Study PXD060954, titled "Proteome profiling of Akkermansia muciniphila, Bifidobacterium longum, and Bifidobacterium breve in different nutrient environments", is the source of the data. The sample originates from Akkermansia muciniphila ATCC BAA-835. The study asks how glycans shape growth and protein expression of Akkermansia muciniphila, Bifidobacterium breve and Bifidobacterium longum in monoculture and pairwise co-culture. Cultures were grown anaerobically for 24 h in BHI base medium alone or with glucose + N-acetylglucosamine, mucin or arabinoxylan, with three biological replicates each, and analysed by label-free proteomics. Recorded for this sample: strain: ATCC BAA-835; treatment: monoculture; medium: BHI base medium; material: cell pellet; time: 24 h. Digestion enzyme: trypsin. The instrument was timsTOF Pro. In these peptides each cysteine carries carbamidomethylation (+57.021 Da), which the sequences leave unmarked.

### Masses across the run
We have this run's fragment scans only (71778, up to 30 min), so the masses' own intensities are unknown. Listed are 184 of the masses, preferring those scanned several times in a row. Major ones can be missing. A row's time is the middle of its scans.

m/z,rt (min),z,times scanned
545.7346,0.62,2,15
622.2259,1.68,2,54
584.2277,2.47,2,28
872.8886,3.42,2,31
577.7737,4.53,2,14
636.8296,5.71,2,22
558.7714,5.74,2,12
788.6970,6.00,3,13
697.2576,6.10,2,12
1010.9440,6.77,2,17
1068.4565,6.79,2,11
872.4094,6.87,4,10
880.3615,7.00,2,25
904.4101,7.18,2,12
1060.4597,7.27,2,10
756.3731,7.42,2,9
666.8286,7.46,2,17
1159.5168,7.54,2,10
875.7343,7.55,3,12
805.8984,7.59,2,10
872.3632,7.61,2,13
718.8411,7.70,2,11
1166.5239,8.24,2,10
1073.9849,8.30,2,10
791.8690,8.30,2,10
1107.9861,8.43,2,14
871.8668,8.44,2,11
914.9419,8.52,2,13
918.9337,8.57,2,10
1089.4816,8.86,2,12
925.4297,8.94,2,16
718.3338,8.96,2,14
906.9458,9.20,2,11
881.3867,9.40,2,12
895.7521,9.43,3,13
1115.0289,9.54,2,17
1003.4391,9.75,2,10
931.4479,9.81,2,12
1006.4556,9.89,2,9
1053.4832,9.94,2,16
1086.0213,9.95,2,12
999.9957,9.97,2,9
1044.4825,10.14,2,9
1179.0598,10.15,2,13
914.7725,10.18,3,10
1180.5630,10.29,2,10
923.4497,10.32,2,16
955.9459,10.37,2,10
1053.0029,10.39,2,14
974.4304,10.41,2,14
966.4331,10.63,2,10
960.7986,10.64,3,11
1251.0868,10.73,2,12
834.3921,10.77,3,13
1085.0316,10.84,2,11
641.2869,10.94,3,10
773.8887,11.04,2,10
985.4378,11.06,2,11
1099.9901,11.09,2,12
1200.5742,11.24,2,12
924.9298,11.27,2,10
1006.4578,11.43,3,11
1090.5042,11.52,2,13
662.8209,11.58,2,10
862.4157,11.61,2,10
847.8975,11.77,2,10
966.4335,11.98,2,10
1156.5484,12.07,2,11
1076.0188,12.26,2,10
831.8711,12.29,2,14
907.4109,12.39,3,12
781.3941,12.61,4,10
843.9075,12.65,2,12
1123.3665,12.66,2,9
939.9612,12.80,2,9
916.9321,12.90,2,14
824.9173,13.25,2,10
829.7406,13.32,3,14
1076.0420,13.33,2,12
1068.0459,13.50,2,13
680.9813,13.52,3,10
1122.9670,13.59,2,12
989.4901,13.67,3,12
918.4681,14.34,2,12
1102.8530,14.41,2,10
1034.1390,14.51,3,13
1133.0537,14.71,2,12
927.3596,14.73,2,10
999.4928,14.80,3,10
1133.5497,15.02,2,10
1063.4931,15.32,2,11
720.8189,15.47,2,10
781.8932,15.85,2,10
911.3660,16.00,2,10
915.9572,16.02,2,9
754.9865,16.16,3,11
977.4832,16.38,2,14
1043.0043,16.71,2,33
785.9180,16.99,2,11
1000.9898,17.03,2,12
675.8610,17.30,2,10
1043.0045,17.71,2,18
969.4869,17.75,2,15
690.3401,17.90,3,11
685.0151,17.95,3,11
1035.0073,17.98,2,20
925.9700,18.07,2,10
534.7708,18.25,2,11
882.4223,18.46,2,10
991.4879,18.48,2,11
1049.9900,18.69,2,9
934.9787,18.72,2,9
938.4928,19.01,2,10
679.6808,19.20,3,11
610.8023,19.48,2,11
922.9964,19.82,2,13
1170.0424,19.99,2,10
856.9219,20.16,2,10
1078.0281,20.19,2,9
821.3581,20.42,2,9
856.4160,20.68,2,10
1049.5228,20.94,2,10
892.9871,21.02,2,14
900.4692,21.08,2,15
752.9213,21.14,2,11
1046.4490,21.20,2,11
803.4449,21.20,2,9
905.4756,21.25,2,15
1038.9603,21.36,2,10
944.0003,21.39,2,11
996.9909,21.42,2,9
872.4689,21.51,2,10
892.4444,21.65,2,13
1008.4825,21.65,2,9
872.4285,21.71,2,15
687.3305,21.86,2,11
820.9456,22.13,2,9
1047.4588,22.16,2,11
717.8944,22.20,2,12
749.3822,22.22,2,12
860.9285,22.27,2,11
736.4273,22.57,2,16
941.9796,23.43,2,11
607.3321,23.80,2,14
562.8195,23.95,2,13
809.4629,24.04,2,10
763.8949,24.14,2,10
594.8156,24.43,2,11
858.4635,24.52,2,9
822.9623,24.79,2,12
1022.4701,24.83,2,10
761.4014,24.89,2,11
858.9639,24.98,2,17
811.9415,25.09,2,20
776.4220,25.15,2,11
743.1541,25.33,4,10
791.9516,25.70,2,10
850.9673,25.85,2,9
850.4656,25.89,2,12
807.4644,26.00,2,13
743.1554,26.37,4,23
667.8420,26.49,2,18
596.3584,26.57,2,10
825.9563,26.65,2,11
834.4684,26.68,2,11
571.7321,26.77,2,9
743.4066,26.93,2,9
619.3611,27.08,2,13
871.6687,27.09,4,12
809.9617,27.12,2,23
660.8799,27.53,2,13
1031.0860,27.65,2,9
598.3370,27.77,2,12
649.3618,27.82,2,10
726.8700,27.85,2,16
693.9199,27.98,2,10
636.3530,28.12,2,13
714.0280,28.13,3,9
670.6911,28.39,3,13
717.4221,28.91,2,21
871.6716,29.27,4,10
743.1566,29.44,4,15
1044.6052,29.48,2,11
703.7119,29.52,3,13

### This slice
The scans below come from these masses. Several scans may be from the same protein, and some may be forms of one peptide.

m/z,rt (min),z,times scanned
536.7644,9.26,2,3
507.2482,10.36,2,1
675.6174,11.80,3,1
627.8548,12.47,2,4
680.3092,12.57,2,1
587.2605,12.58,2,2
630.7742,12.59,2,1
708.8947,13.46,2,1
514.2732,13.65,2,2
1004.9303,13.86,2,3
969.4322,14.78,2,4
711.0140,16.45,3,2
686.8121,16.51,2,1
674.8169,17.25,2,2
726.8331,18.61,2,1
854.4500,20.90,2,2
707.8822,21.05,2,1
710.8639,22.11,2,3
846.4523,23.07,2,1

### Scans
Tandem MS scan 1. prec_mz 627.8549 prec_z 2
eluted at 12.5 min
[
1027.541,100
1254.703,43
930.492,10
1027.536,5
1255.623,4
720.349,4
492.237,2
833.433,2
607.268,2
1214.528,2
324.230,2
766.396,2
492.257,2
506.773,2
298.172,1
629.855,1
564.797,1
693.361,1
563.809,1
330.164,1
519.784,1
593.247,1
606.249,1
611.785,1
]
Ions assigned: 324.230 is int PII, 330.164 is int IDT, 492.237 is y4, 563.809 is y10(2+), 607.268 is y5, 720.349 is y6, 833.433 is y7, 930.492 is y8, 1027.541 is y9, 1254.703 is p
Best hit: KVPPIIDTESR
Estimated probability: 99%
Close rivals: none
Source protein: PDZ domain-containing protein (Amuc_2107, B2UPN8)

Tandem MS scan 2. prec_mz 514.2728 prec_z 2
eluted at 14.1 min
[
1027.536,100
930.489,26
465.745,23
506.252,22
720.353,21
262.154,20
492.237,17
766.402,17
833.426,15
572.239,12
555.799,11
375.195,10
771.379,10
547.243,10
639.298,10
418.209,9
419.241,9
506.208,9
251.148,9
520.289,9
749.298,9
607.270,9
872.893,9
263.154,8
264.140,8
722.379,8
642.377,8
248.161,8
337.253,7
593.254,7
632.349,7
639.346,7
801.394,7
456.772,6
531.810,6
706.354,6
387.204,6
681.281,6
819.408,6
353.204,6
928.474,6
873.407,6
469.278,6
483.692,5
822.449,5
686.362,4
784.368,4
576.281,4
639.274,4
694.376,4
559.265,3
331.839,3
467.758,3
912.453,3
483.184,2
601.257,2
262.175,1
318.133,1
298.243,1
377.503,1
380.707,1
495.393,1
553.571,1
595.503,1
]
Compared with scan 1, the neutral mass is about 227.16 Da lighter. Shared peaks include scan 1's y4, y5, y6, y7 and y8.
Ions assigned: 262.154 is y2, 465.745 is y8(2+), 492.237 is y4, 607.270 is y5, 720.353 is y6, 766.402 is b7, 833.426 is y7, 930.489 is y8, 1027.536 is p
Best hit: PPIIDTESR
Estimated probability: 99%
Close rivals: none
Source protein: PDZ domain-containing protein (Amuc_2107, B2UPN8)

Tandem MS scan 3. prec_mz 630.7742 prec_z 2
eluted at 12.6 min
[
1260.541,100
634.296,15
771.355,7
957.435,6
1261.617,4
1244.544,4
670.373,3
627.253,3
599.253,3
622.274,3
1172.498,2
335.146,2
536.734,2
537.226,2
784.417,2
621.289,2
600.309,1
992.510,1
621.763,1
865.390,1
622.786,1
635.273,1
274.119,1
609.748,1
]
Ions assigned: 335.146 is y2, 536.734 is y8(2+), 599.253 is a5, 621.763 is p-H2O(2+), 627.253 is b5, 634.296 is y5, 771.355 is y6, 957.435 is y7, 1260.541 is p
Best hit: STDWHGLECR
Estimated probability: 99%
Close rivals: none
Source protein: PDZ domain-containing protein (Amuc_2107, B2UPN8)

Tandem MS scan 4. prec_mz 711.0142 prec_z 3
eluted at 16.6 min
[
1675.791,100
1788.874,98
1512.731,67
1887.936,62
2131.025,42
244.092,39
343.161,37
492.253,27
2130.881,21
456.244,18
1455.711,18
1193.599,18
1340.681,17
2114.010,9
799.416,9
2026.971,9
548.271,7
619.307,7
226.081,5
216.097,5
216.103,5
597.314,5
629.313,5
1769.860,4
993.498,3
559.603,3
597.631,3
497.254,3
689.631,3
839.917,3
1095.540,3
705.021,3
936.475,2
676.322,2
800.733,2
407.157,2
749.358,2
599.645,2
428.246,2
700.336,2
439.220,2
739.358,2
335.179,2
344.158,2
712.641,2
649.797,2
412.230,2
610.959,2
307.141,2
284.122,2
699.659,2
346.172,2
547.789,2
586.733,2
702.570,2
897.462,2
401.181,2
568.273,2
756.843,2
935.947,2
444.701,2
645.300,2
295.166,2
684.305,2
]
Ions assigned: 216.097 is a2, 226.081 is b2-H2O, 244.092 is b2, 343.161 is b3, 428.246 is a4, 439.220 is b4-NH3, 456.244 is b4, 492.253 is y4, 497.254 is y9(2+), 597.314 is y11(2+), 619.307 is b5, 629.313 is y5, 676.322 is b6, 799.416 is y7, 936.475 is y8, 993.498 is y9, 1193.599 is y11, 1340.681 is y12, 1455.711 is y13, 1512.731 is y14, 1675.791 is y15, 1788.874 is y16, 1887.936 is y17, 2131.025 is p
Best hit: NEVLYGDFVTGHGIHPGYR
Estimated probability: 99%
Close rivals: none
Source protein: PDZ domain-containing protein (Amuc_2107, B2UPN8)

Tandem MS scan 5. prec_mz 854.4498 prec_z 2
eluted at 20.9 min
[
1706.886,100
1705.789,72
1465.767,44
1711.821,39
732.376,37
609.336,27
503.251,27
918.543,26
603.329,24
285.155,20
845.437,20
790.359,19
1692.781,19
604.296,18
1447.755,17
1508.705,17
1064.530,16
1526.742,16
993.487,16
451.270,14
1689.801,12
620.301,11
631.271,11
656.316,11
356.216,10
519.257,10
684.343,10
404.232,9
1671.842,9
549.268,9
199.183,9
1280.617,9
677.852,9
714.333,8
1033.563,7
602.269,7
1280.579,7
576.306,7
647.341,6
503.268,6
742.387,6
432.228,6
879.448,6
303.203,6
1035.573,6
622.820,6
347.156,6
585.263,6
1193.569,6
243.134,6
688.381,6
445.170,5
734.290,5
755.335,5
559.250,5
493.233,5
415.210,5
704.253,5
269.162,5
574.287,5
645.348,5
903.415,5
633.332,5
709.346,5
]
Ions assigned: 243.134 is b2, 356.216 is b3, 451.270 is y3, 503.251 is b4, 576.306 is a5, 603.329 is y11(2+), 604.296 is b5, 609.336 is y5, 790.359 is b7, 845.437 is p-H2O(2+), 918.543 is y8, 1033.563 is y9, 1035.573 is b10-CH4SO, 1447.755 is y13-H2O, 1465.767 is y13
Best hit: LELM[Oxidation]TADPVIGTYIR
Estimated probability: 99%
Close rivals: none
Source protein: PDZ domain-containing protein (Amuc_2107, B2UPN8)

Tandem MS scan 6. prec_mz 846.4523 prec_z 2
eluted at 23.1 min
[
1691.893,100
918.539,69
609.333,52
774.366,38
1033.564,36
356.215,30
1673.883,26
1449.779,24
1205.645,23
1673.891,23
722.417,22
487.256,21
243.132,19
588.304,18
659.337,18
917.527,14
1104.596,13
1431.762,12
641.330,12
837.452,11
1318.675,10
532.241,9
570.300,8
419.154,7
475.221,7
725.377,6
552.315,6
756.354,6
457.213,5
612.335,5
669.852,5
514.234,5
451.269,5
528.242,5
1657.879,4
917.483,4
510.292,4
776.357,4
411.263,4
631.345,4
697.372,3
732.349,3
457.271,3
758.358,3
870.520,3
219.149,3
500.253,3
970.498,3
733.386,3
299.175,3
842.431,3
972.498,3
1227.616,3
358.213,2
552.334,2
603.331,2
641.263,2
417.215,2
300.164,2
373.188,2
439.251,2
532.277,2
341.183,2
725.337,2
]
Relative to scan 5, this peptide measures about 15.99 Da lighter. Recurring here: that scan's b2, b3, y3, y5, y8, y9 and y11(2+). Moved by the same mass: that scan's b4 to 487.256, b5 to 588.304, b7 to 774.366, y13 to 1449.779.
Ions assigned: 243.132 is b2, 356.215 is b3, 417.215 is int LMTA, 451.269 is y3, 475.221 is int ELMT, 487.256 is b4, 552.315 is y4, 570.300 is b5-H2O, 588.304 is b5, 603.331 is y11(2+), 609.333 is y5, 631.345 is a6, 641.330 is b6-H2O, 659.337 is b6, 722.417 is y6, 756.354 is b7-H2O, 774.366 is b7, 837.452 is p-H2O(2+), 918.539 is y8, 970.498 is b9, 1033.564 is y9, 1104.596 is y10, 1205.645 is y11, 1318.675 is y12-H2O, 1431.762 is y13-H2O, 1449.779 is y13, 1691.893 is p
Best hit: LELMTADPVIGTYIR
Estimated probability: 99%
Close rivals: none
Source protein: PDZ domain-containing protein (Amuc_2107, B2UPN8)

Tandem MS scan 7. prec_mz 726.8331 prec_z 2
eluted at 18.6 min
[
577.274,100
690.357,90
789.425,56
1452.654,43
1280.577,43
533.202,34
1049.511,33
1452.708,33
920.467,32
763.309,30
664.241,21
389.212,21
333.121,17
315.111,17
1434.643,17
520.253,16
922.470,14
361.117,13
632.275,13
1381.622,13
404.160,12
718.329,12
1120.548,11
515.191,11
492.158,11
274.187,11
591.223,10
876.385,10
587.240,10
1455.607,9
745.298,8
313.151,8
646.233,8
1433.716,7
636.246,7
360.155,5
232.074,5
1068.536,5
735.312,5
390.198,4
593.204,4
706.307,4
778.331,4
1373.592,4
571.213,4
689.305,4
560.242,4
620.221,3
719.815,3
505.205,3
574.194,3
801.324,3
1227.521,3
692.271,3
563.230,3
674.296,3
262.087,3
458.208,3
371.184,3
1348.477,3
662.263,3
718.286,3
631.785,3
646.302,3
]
Ions assigned: 232.074 is int CA, 262.087 is int TC, 274.187 is y2, 315.111 is b3-H2O, 333.121 is b3, 360.155 is int EMV, 361.117 is int CAE, 389.212 is y3, 404.160 is b4, 492.158 is int CAEM, 505.205 is a5, 515.191 is b5-H2O, 520.253 is y4, 533.202 is b5, 577.274 is y5, 631.785 is y11-H2O(2+), 632.275 is y11-NH3(2+), 636.246 is a6, 646.233 is b6-H2O, 664.241 is b6, 690.357 is y6, 735.312 is a7, 745.298 is b7-H2O, 763.309 is b7, 789.425 is y7, 876.385 is b8, 920.467 is y8, 1049.511 is y9, 1120.548 is y10, 1280.577 is y11, 1381.622 is y12, 1452.654 is p
Best hit: ATCAEMVLGMDVR
Estimated probability: 99%
Close rivals: none
Source protein: PDZ domain-containing protein (Amuc_2107, B2UPN8)

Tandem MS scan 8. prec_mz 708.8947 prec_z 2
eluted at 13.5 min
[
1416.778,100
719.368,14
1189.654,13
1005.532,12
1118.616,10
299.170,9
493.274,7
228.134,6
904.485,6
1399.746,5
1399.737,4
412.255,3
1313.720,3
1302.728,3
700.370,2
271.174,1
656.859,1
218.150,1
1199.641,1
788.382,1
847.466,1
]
Ions assigned: 218.150 is y2, 228.134 is b2, 271.174 is a3, 299.170 is b3, 412.255 is b4, 493.274 is y4, 700.370 is p-NH3(2+), 719.368 is y6, 847.466 is y7, 904.485 is y8, 1005.532 is y9, 1118.616 is y10, 1189.654 is y11, 1199.641 is b11, 1302.728 is y12, 1416.778 is p
Best hit: NLAITGKPEFQAK
Estimated probability: 99%
Close rivals: none
Source protein: PDZ domain-containing protein (Amuc_2107, B2UPN8)

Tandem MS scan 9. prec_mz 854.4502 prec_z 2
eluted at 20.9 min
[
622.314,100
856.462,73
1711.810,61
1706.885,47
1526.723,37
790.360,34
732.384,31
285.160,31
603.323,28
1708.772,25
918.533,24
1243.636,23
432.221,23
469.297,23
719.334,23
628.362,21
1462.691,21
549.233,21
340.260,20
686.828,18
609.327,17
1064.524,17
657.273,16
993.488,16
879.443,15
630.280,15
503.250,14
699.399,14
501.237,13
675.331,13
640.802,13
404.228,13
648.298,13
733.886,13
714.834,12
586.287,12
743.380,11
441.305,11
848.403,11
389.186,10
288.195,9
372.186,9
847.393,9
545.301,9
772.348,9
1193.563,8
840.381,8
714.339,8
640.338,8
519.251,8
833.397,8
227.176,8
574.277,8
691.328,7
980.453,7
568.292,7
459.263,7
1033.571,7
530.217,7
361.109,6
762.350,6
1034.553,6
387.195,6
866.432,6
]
Same precursor as scan 5 and at about the same time. The peaks in common include that scan's b4, b7, y5, y8, y9 and y11(2+).
Ions assigned: 288.195 is y2, 503.250 is b4, 586.287 is b5-H2O, 603.323 is y11(2+), 609.327 is y5, 675.331 is b6, 772.348 is b7-H2O, 790.360 is b7, 918.533 is y8, 1033.571 is y9
Best hit: LELM[Oxidation]TADPVIGTYIR
Estimated probability: 90%
Close rivals: none
Source protein: PDZ domain-containing protein (Amuc_2107, B2UPN8)

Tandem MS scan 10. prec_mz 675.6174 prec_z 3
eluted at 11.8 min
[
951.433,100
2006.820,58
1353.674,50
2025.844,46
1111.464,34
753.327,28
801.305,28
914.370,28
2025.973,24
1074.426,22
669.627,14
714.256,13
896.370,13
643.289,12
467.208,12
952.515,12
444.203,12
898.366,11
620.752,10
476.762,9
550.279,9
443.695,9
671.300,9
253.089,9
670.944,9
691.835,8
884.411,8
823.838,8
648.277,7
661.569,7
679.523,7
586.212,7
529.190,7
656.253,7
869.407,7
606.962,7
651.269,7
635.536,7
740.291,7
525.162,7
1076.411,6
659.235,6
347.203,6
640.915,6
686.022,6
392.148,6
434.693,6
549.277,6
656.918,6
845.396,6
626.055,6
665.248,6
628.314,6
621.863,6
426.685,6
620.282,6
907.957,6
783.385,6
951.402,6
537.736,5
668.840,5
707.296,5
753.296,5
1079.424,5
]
Ions assigned: 392.148 is b7-H2O(2+), 467.208 is y9-H2O(2+), 529.190 is b9-NH3(2+), 549.277 is y5, 586.212 is b5, 669.627 is p-H2O(3+), 714.256 is b6, 753.327 is y7, 801.305 is b7, 896.370 is b8-H2O, 914.370 is b8, 951.433 is y9, 1074.426 is b9, 1111.464 is y10
Best hit: MMDHAQSICPTGM[Oxidation]GPYGR
Estimated probability: 90%
Close rivals: none
Source protein: PDZ domain-containing protein (Amuc_2107, B2UPN8)

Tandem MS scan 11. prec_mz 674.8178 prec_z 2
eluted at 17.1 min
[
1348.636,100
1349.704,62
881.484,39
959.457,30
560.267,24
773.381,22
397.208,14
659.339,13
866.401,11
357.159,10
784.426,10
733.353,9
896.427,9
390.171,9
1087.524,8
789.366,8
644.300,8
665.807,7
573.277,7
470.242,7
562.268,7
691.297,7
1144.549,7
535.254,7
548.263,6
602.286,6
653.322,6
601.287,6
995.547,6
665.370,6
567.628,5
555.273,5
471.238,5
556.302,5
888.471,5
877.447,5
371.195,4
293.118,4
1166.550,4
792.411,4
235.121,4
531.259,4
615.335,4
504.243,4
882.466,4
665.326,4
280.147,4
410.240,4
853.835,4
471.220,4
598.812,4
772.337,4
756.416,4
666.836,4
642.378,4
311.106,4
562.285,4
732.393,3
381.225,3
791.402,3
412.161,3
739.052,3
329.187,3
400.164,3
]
Ions assigned: 390.171 is b4, 397.208 is y3, 471.238 is y7-H2O(2+), 535.254 is y8-H2O(2+), 560.267 is y4, 601.287 is y10(2+), 659.339 is y5, 665.807 is p-H2O(2+), 772.337 is b7-NH3, 773.381 is y6, 789.366 is b7, 959.457 is y7, 1087.524 is y8, 1144.549 is y9, 1348.636 is p
Best hit: FGGQWNVYSYK
Estimated probability: 99%
Close rivals: none
Source protein: PDZ domain-containing protein (Amuc_2107, B2UPN8)

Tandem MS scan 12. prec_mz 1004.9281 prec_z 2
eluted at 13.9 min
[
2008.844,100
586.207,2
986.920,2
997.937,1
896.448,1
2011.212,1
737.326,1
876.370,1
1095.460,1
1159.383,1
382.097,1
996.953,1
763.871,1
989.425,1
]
Against scan 10, this peptide measures about 15.99 Da lighter. The peaks in common include that scan's b5. Shifted by that mass: scan 10's y7 to 737.326, y10 to 1095.460.
Ions assigned: 586.207 is b5, 737.326 is y7, 1095.460 is y10, 2008.844 is p
Best hit: MMDHAQSICPTGMGPYGR
Estimated probability: 60%
Close rivals: none
Source protein: PDZ domain-containing protein (Amuc_2107, B2UPN8), if the peptide is right

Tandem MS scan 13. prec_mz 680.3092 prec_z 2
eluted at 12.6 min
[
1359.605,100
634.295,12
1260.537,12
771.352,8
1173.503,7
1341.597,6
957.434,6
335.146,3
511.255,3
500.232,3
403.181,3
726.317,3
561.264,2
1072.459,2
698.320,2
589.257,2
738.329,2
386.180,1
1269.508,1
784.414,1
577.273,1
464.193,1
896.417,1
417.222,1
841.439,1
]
Compared with scan 3, this peptide measures about 99.07 Da heavier. The peaks in common include that scan's y2, y5, y6 and y7. Shifted by that mass: scan 3's b5 to 726.317 (b6 here).
Ions assigned: 335.146 is y2, 386.180 is y6(2+), 403.181 is b4, 464.193 is y3, 561.264 is a5, 577.273 is y4, 589.257 is b5, 634.295 is y5, 698.320 is a6, 726.317 is b6, 771.352 is y6, 896.417 is b8, 957.434 is y7, 1072.459 is y8, 1173.503 is y9, 1260.537 is y10, 1359.605 is p
Best hit: VSTDWHGLECR
Estimated probability: 99%
Close rivals: none
Source protein: PDZ domain-containing protein (Amuc_2107, B2UPN8)

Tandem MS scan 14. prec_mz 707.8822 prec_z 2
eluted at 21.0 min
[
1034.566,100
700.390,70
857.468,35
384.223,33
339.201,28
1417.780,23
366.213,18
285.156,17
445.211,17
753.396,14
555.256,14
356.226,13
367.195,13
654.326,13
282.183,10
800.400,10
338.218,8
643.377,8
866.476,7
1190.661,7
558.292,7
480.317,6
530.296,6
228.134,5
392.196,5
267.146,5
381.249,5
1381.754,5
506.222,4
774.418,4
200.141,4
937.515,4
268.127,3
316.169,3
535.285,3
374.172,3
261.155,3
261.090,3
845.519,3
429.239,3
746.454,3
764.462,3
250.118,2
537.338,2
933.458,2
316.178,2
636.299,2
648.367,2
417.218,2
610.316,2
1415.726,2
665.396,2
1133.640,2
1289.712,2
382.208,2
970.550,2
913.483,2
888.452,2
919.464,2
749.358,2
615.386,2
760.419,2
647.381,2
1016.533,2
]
Ions assigned: 316.169 is b3, 417.218 is a4, 429.239 is y8(2+), 445.211 is b4, 530.296 is a5, 558.292 is b5, 760.419 is y7, 857.468 is y8, 970.550 is y9
Best hit: AIMEIPGVDQLTK
Estimated probability: 90%
Close rivals: none
Source protein: PDZ domain-containing protein (Amuc_2107, B2UPN8)

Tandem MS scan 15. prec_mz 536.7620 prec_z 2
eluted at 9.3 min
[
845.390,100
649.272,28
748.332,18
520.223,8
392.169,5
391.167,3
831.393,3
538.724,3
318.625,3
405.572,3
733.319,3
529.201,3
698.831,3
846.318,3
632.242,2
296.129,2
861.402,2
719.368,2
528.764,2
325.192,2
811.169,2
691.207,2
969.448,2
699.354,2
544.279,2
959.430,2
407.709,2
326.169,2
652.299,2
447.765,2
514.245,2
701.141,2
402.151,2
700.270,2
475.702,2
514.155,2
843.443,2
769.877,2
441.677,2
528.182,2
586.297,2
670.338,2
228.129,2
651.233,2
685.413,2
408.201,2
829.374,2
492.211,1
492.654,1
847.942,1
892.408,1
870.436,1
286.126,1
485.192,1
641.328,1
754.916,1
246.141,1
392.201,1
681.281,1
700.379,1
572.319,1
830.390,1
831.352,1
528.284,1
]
Ions assigned: 228.129 is b2, 325.192 is b3, 326.169 is int PVE, 392.169 is y3, 520.223 is y4, 632.242 is y5-NH3, 649.272 is y5, 748.332 is y6, 845.390 is y7
Best hit: NIPVEQGCR
Estimated probability: 99%
Close rivals: none
Source protein: PDZ domain-containing protein (Amuc_2107, B2UPN8)

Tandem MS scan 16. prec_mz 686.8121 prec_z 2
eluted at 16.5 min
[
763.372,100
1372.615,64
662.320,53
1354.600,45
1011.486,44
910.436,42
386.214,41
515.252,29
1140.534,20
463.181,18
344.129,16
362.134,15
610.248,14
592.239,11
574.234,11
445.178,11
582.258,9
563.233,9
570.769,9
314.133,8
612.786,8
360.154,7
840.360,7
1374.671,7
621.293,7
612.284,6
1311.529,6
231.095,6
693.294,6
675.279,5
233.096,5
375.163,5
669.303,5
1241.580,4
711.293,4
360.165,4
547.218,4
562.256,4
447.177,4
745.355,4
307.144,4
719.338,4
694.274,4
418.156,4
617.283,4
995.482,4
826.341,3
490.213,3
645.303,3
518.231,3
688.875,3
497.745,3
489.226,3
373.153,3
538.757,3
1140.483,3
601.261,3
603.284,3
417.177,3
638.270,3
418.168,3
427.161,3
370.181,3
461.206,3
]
Ions assigned: 231.095 is int TE, 233.096 is b2, 344.129 is b3-H2O, 362.134 is b3, 386.214 is y3, 445.178 is b4-H2O, 463.181 is b4, 515.252 is y4, 562.256 is y9-NH3(2+), 570.769 is y9(2+), 582.258 is a5, 592.239 is b5-H2O, 610.248 is b5, 612.284 is y10-H2O(2+), 612.786 is y10-NH3(2+), 621.293 is y10(2+), 645.303 is y5-NH3, 662.320 is y5, 693.294 is b6-H2O, 711.293 is b6, 745.355 is y6-H2O, 763.372 is y6, 840.360 is b7-H2O, 910.436 is y7, 1011.486 is y8, 1140.534 is y9, 1241.580 is y10, 1372.615 is p
Best hit: MTETFTFEPNR
Estimated probability: 99%
Close rivals: none
Source protein: PDZ domain-containing protein (Amuc_2107, B2UPN8)

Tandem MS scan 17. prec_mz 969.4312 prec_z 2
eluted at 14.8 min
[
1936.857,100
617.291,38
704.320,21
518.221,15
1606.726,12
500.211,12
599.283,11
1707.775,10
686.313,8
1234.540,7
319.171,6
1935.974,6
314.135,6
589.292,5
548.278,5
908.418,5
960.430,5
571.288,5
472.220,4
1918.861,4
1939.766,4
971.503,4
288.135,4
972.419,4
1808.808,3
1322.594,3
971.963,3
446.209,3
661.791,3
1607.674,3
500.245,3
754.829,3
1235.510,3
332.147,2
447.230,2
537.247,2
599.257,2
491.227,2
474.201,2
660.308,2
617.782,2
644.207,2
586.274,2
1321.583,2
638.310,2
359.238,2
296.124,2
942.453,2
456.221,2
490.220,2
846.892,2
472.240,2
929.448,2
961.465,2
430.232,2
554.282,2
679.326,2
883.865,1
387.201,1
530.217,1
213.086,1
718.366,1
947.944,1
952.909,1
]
Ions assigned: 213.086 is b2-H2O, 288.135 is int TW, 314.135 is b3-H2O, 319.171 is y3, 332.147 is b3, 387.201 is int TWV, 446.209 is y8-NH3(2+), 447.230 is y4, 500.211 is b4-H2O, 518.221 is b4, 548.278 is y5, 589.292 is a5, 599.283 is b5-H2O, 617.291 is b5, 617.782 is y11(2+), 686.313 is b6-H2O, 704.320 is b6, 908.418 is y8, 960.430 is p-H2O(2+), 1234.540 is y11, 1321.583 is y12, 1606.726 is y14, 1707.775 is y15, 1808.808 is y16
Best hit: ETTWVSPNDSCLTQGSR
Estimated probability: 99%
Close rivals: none
Source protein: PDZ domain-containing protein (Amuc_2107, B2UPN8)

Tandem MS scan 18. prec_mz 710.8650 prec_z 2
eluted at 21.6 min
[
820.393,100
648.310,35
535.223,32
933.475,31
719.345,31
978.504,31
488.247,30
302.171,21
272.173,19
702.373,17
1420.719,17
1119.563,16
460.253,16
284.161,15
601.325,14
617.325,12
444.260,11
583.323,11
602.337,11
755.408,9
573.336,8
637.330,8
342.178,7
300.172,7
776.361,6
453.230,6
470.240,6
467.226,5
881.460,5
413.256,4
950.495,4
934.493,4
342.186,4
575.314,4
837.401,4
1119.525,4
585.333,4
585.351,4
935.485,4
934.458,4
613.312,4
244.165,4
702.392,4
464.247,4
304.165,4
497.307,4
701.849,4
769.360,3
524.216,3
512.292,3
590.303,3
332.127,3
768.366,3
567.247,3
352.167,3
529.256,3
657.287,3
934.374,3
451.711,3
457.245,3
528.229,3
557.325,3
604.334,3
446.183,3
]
Ions assigned: 284.161 is b3-H2O, 302.171 is b3, 304.165 is y2, 460.253 is a4, 470.240 is b4-H2O, 488.247 is b4, 535.223 is y4, 573.336 is a5, 583.323 is b5-H2O, 601.325 is b5, 648.310 is y5, 701.849 is p-H2O(2+), 702.373 is b6, 719.345 is y6, 755.408 is b7-H2O, 820.393 is y7, 933.475 is y8, 1119.563 is y9, 1420.719 is p
Best hit: TSIWITALCAER
Estimated probability: 99%
Close rivals: none
Source protein: PDZ domain-containing protein (Amuc_2107, B2UPN8)

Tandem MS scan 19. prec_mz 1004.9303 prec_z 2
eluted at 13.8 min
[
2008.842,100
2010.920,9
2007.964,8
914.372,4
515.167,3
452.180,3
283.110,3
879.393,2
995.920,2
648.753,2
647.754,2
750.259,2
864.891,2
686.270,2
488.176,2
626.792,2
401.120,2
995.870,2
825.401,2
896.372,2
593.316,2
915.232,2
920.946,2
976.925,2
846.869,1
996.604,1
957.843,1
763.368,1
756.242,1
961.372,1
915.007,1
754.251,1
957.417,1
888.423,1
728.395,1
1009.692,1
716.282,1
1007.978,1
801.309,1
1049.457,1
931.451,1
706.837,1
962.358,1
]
Ions assigned: 515.167 is b4, 801.309 is b7, 864.891 is y16-H2O(2+), 896.372 is b8-H2O, 914.372 is b8, 995.920 is p-H2O(2+), 2008.842 is p
Best hit: MMDHAQSICPTGMGPYGR
Estimated probability: 60%
Close rivals: none
Source protein: PDZ domain-containing protein (Amuc_2107, B2UPN8), if the peptide is right

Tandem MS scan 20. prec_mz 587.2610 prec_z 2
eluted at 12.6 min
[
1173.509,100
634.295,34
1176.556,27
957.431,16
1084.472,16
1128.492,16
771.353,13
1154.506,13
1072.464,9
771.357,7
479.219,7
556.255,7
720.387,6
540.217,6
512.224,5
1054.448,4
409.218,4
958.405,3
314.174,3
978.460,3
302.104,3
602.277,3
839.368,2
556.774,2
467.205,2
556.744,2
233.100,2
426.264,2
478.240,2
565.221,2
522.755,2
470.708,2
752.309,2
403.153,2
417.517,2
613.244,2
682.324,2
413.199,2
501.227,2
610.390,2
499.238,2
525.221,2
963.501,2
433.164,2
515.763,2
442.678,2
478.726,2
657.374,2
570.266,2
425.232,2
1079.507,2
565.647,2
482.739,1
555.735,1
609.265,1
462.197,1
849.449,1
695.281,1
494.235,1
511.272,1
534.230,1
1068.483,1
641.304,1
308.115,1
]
Relative to scan 3, this peptide measures about 87.03 Da lighter. The peaks in common include that scan's y5, y6 and y7. Shifted by that mass: that scan's b5 to 540.217 (b4 here).
Ions assigned: 403.153 is b3, 470.708 is y7-NH3(2+), 479.219 is y7(2+), 512.224 is a4, 540.217 is b4, 634.295 is y5, 771.357 is y6, 839.368 is b7, 957.431 is y7, 1054.448 is y8-H2O, 1072.464 is y8, 1173.509 is p
Best hit: TDWHGLECR
Estimated probability: 90%
Close rivals: none
Source protein: PDZ domain-containing protein (Amuc_2107, B2UPN8)

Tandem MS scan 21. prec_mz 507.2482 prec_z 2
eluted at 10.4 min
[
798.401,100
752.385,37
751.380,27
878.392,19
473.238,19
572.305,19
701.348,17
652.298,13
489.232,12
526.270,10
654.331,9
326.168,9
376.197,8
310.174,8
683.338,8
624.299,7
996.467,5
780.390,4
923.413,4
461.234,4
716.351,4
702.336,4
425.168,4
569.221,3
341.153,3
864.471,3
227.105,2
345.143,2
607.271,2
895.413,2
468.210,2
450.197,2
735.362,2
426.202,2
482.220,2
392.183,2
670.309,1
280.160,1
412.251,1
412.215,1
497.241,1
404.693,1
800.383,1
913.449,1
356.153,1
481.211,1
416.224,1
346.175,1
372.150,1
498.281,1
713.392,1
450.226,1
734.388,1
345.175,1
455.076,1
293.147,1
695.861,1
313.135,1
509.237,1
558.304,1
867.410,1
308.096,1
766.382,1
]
Ions assigned: 293.147 is y2-NH3, 310.174 is y2, 326.168 is int PEV, 392.183 is int EVY, 425.168 is b4-NH3, 426.202 is int VYY, 473.238 is y3, 489.232 is int PEVY, 572.305 is y4, 652.298 is int PEVYY, 683.338 is y5-H2O, 701.348 is y5, 780.390 is y6-H2O, 798.401 is y6, 895.413 is y7-NH3
Best hit: TNPEVYYK
Estimated probability: 99%
Close rivals: none
Source protein: PDZ domain-containing protein (Amuc_2107, B2UPN8)

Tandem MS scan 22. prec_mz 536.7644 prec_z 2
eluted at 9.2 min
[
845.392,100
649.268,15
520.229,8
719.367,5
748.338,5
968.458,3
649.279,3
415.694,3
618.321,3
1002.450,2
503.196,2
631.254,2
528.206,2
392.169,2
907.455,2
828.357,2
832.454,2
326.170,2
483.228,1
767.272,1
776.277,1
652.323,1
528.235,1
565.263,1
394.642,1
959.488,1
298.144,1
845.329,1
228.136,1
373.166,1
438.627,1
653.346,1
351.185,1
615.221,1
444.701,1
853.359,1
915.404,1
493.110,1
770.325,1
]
Same precursor as scan 15 and at about the same time. The peaks in common include scan 15's b2, y3, y4, y5, y6 and y7.
Ions assigned: 228.136 is b2, 326.170 is int PVE, 392.169 is y3, 503.196 is y4-NH3, 520.229 is y4, 631.254 is y5-H2O, 649.268 is y5, 748.338 is y6, 828.357 is y7-NH3, 845.392 is y7
Best hit: NIPVEQGCR
Estimated probability: 99%
Close rivals: none
Source protein: PDZ domain-containing protein (Amuc_2107, B2UPN8)

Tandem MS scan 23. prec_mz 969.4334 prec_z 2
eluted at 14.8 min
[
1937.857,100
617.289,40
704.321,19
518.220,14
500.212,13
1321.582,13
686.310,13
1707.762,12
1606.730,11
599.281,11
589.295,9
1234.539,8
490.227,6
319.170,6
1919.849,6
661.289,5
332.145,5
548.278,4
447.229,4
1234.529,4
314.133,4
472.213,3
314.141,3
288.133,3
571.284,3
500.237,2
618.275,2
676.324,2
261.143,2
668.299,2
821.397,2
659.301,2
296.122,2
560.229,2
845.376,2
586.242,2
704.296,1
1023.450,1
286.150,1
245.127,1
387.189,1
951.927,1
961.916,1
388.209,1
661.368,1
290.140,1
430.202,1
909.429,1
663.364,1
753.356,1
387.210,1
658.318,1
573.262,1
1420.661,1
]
Same precursor as scan 17 and at about the same time. Shared peaks include that scan's b6, y3, y4, y5, y11, y12, y14 and y15.
Ions assigned: 245.127 is y2-NH3, 288.133 is int TW, 314.133 is b3-H2O, 319.170 is y3, 332.145 is b3, 430.202 is y4-NH3, 447.229 is y4, 490.227 is a4, 500.212 is b4-H2O, 518.220 is b4, 548.278 is y5, 589.295 is a5, 599.281 is b5-H2O, 617.289 is b5, 661.289 is y12(2+), 661.368 is y6, 676.324 is a6, 686.310 is b6-H2O, 704.321 is b6, 821.397 is y7, 845.376 is y15-H2O(2+), 1023.450 is y9, 1234.539 is y11, 1321.582 is y12, 1420.661 is y13, 1606.730 is y14, 1707.762 is y15, 1937.857 is p
Best hit: ETTWVSPNDSCLTQGSR
Estimated probability: 99%
Close rivals: none
Source protein: PDZ domain-containing protein (Amuc_2107, B2UPN8)

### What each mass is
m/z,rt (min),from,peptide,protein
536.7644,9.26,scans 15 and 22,NIPVEQGCR,PDZ domain-containing protein (B2UPN8)
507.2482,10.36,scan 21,TNPEVYYK,PDZ domain-containing protein (B2UPN8)
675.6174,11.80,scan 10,MMDHAQSICPTGM[Oxidation]GPYGR,PDZ domain-containing protein (B2UPN8)
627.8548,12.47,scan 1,KVPPIIDTESR,PDZ domain-containing protein (B2UPN8)
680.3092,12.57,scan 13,VSTDWHGLECR,PDZ domain-containing protein (B2UPN8)
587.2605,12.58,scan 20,TDWHGLECR,PDZ domain-containing protein (B2UPN8)
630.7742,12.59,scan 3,STDWHGLECR,PDZ domain-containing protein (B2UPN8)
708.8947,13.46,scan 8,NLAITGKPEFQAK,PDZ domain-containing protein (B2UPN8)
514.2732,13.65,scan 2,PPIIDTESR,PDZ domain-containing protein (B2UPN8)
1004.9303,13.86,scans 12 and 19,MMDHAQSICPTGMGPYGR (uncertain),"PDZ domain-containing protein (B2UPN8), if the peptide is right"
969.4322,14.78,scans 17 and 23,ETTWVSPNDSCLTQGSR,PDZ domain-containing protein (B2UPN8)
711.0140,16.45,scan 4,NEVLYGDFVTGHGIHPGYR,PDZ domain-containing protein (B2UPN8)
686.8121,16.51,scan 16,MTETFTFEPNR,PDZ domain-containing protein (B2UPN8)
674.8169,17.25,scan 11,FGGQWNVYSYK,PDZ domain-containing protein (B2UPN8)
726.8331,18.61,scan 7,ATCAEMVLGMDVR,PDZ domain-containing protein (B2UPN8)
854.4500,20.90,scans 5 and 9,LELM[Oxidation]TADPVIGTYIR,PDZ domain-containing protein (B2UPN8)
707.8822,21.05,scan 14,AIMEIPGVDQLTK,PDZ domain-containing protein (B2UPN8)
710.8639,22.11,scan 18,TSIWITALCAER,PDZ domain-containing protein (B2UPN8)
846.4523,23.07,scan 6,LELMTADPVIGTYIR,PDZ domain-containing protein (B2UPN8)

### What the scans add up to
- Scans 1, 2, 3, 4, 5, 6, 7, 8, 9, 10, 11, 13, 14, 15, 16, 17, 18, 20, 21, 22 and 23: 17 peptides of PDZ domain-containing protein (Amuc_2107, B2UPN8). These scans cover residues 752-770, 803-831, 894-901, 927-953, 955-967, 971-981, 1014-1022, 1039-1064, 1142-1152, 1252-1268 and 1273-1283 of its 1458 residues. Scans 12 and 19 may belong here too.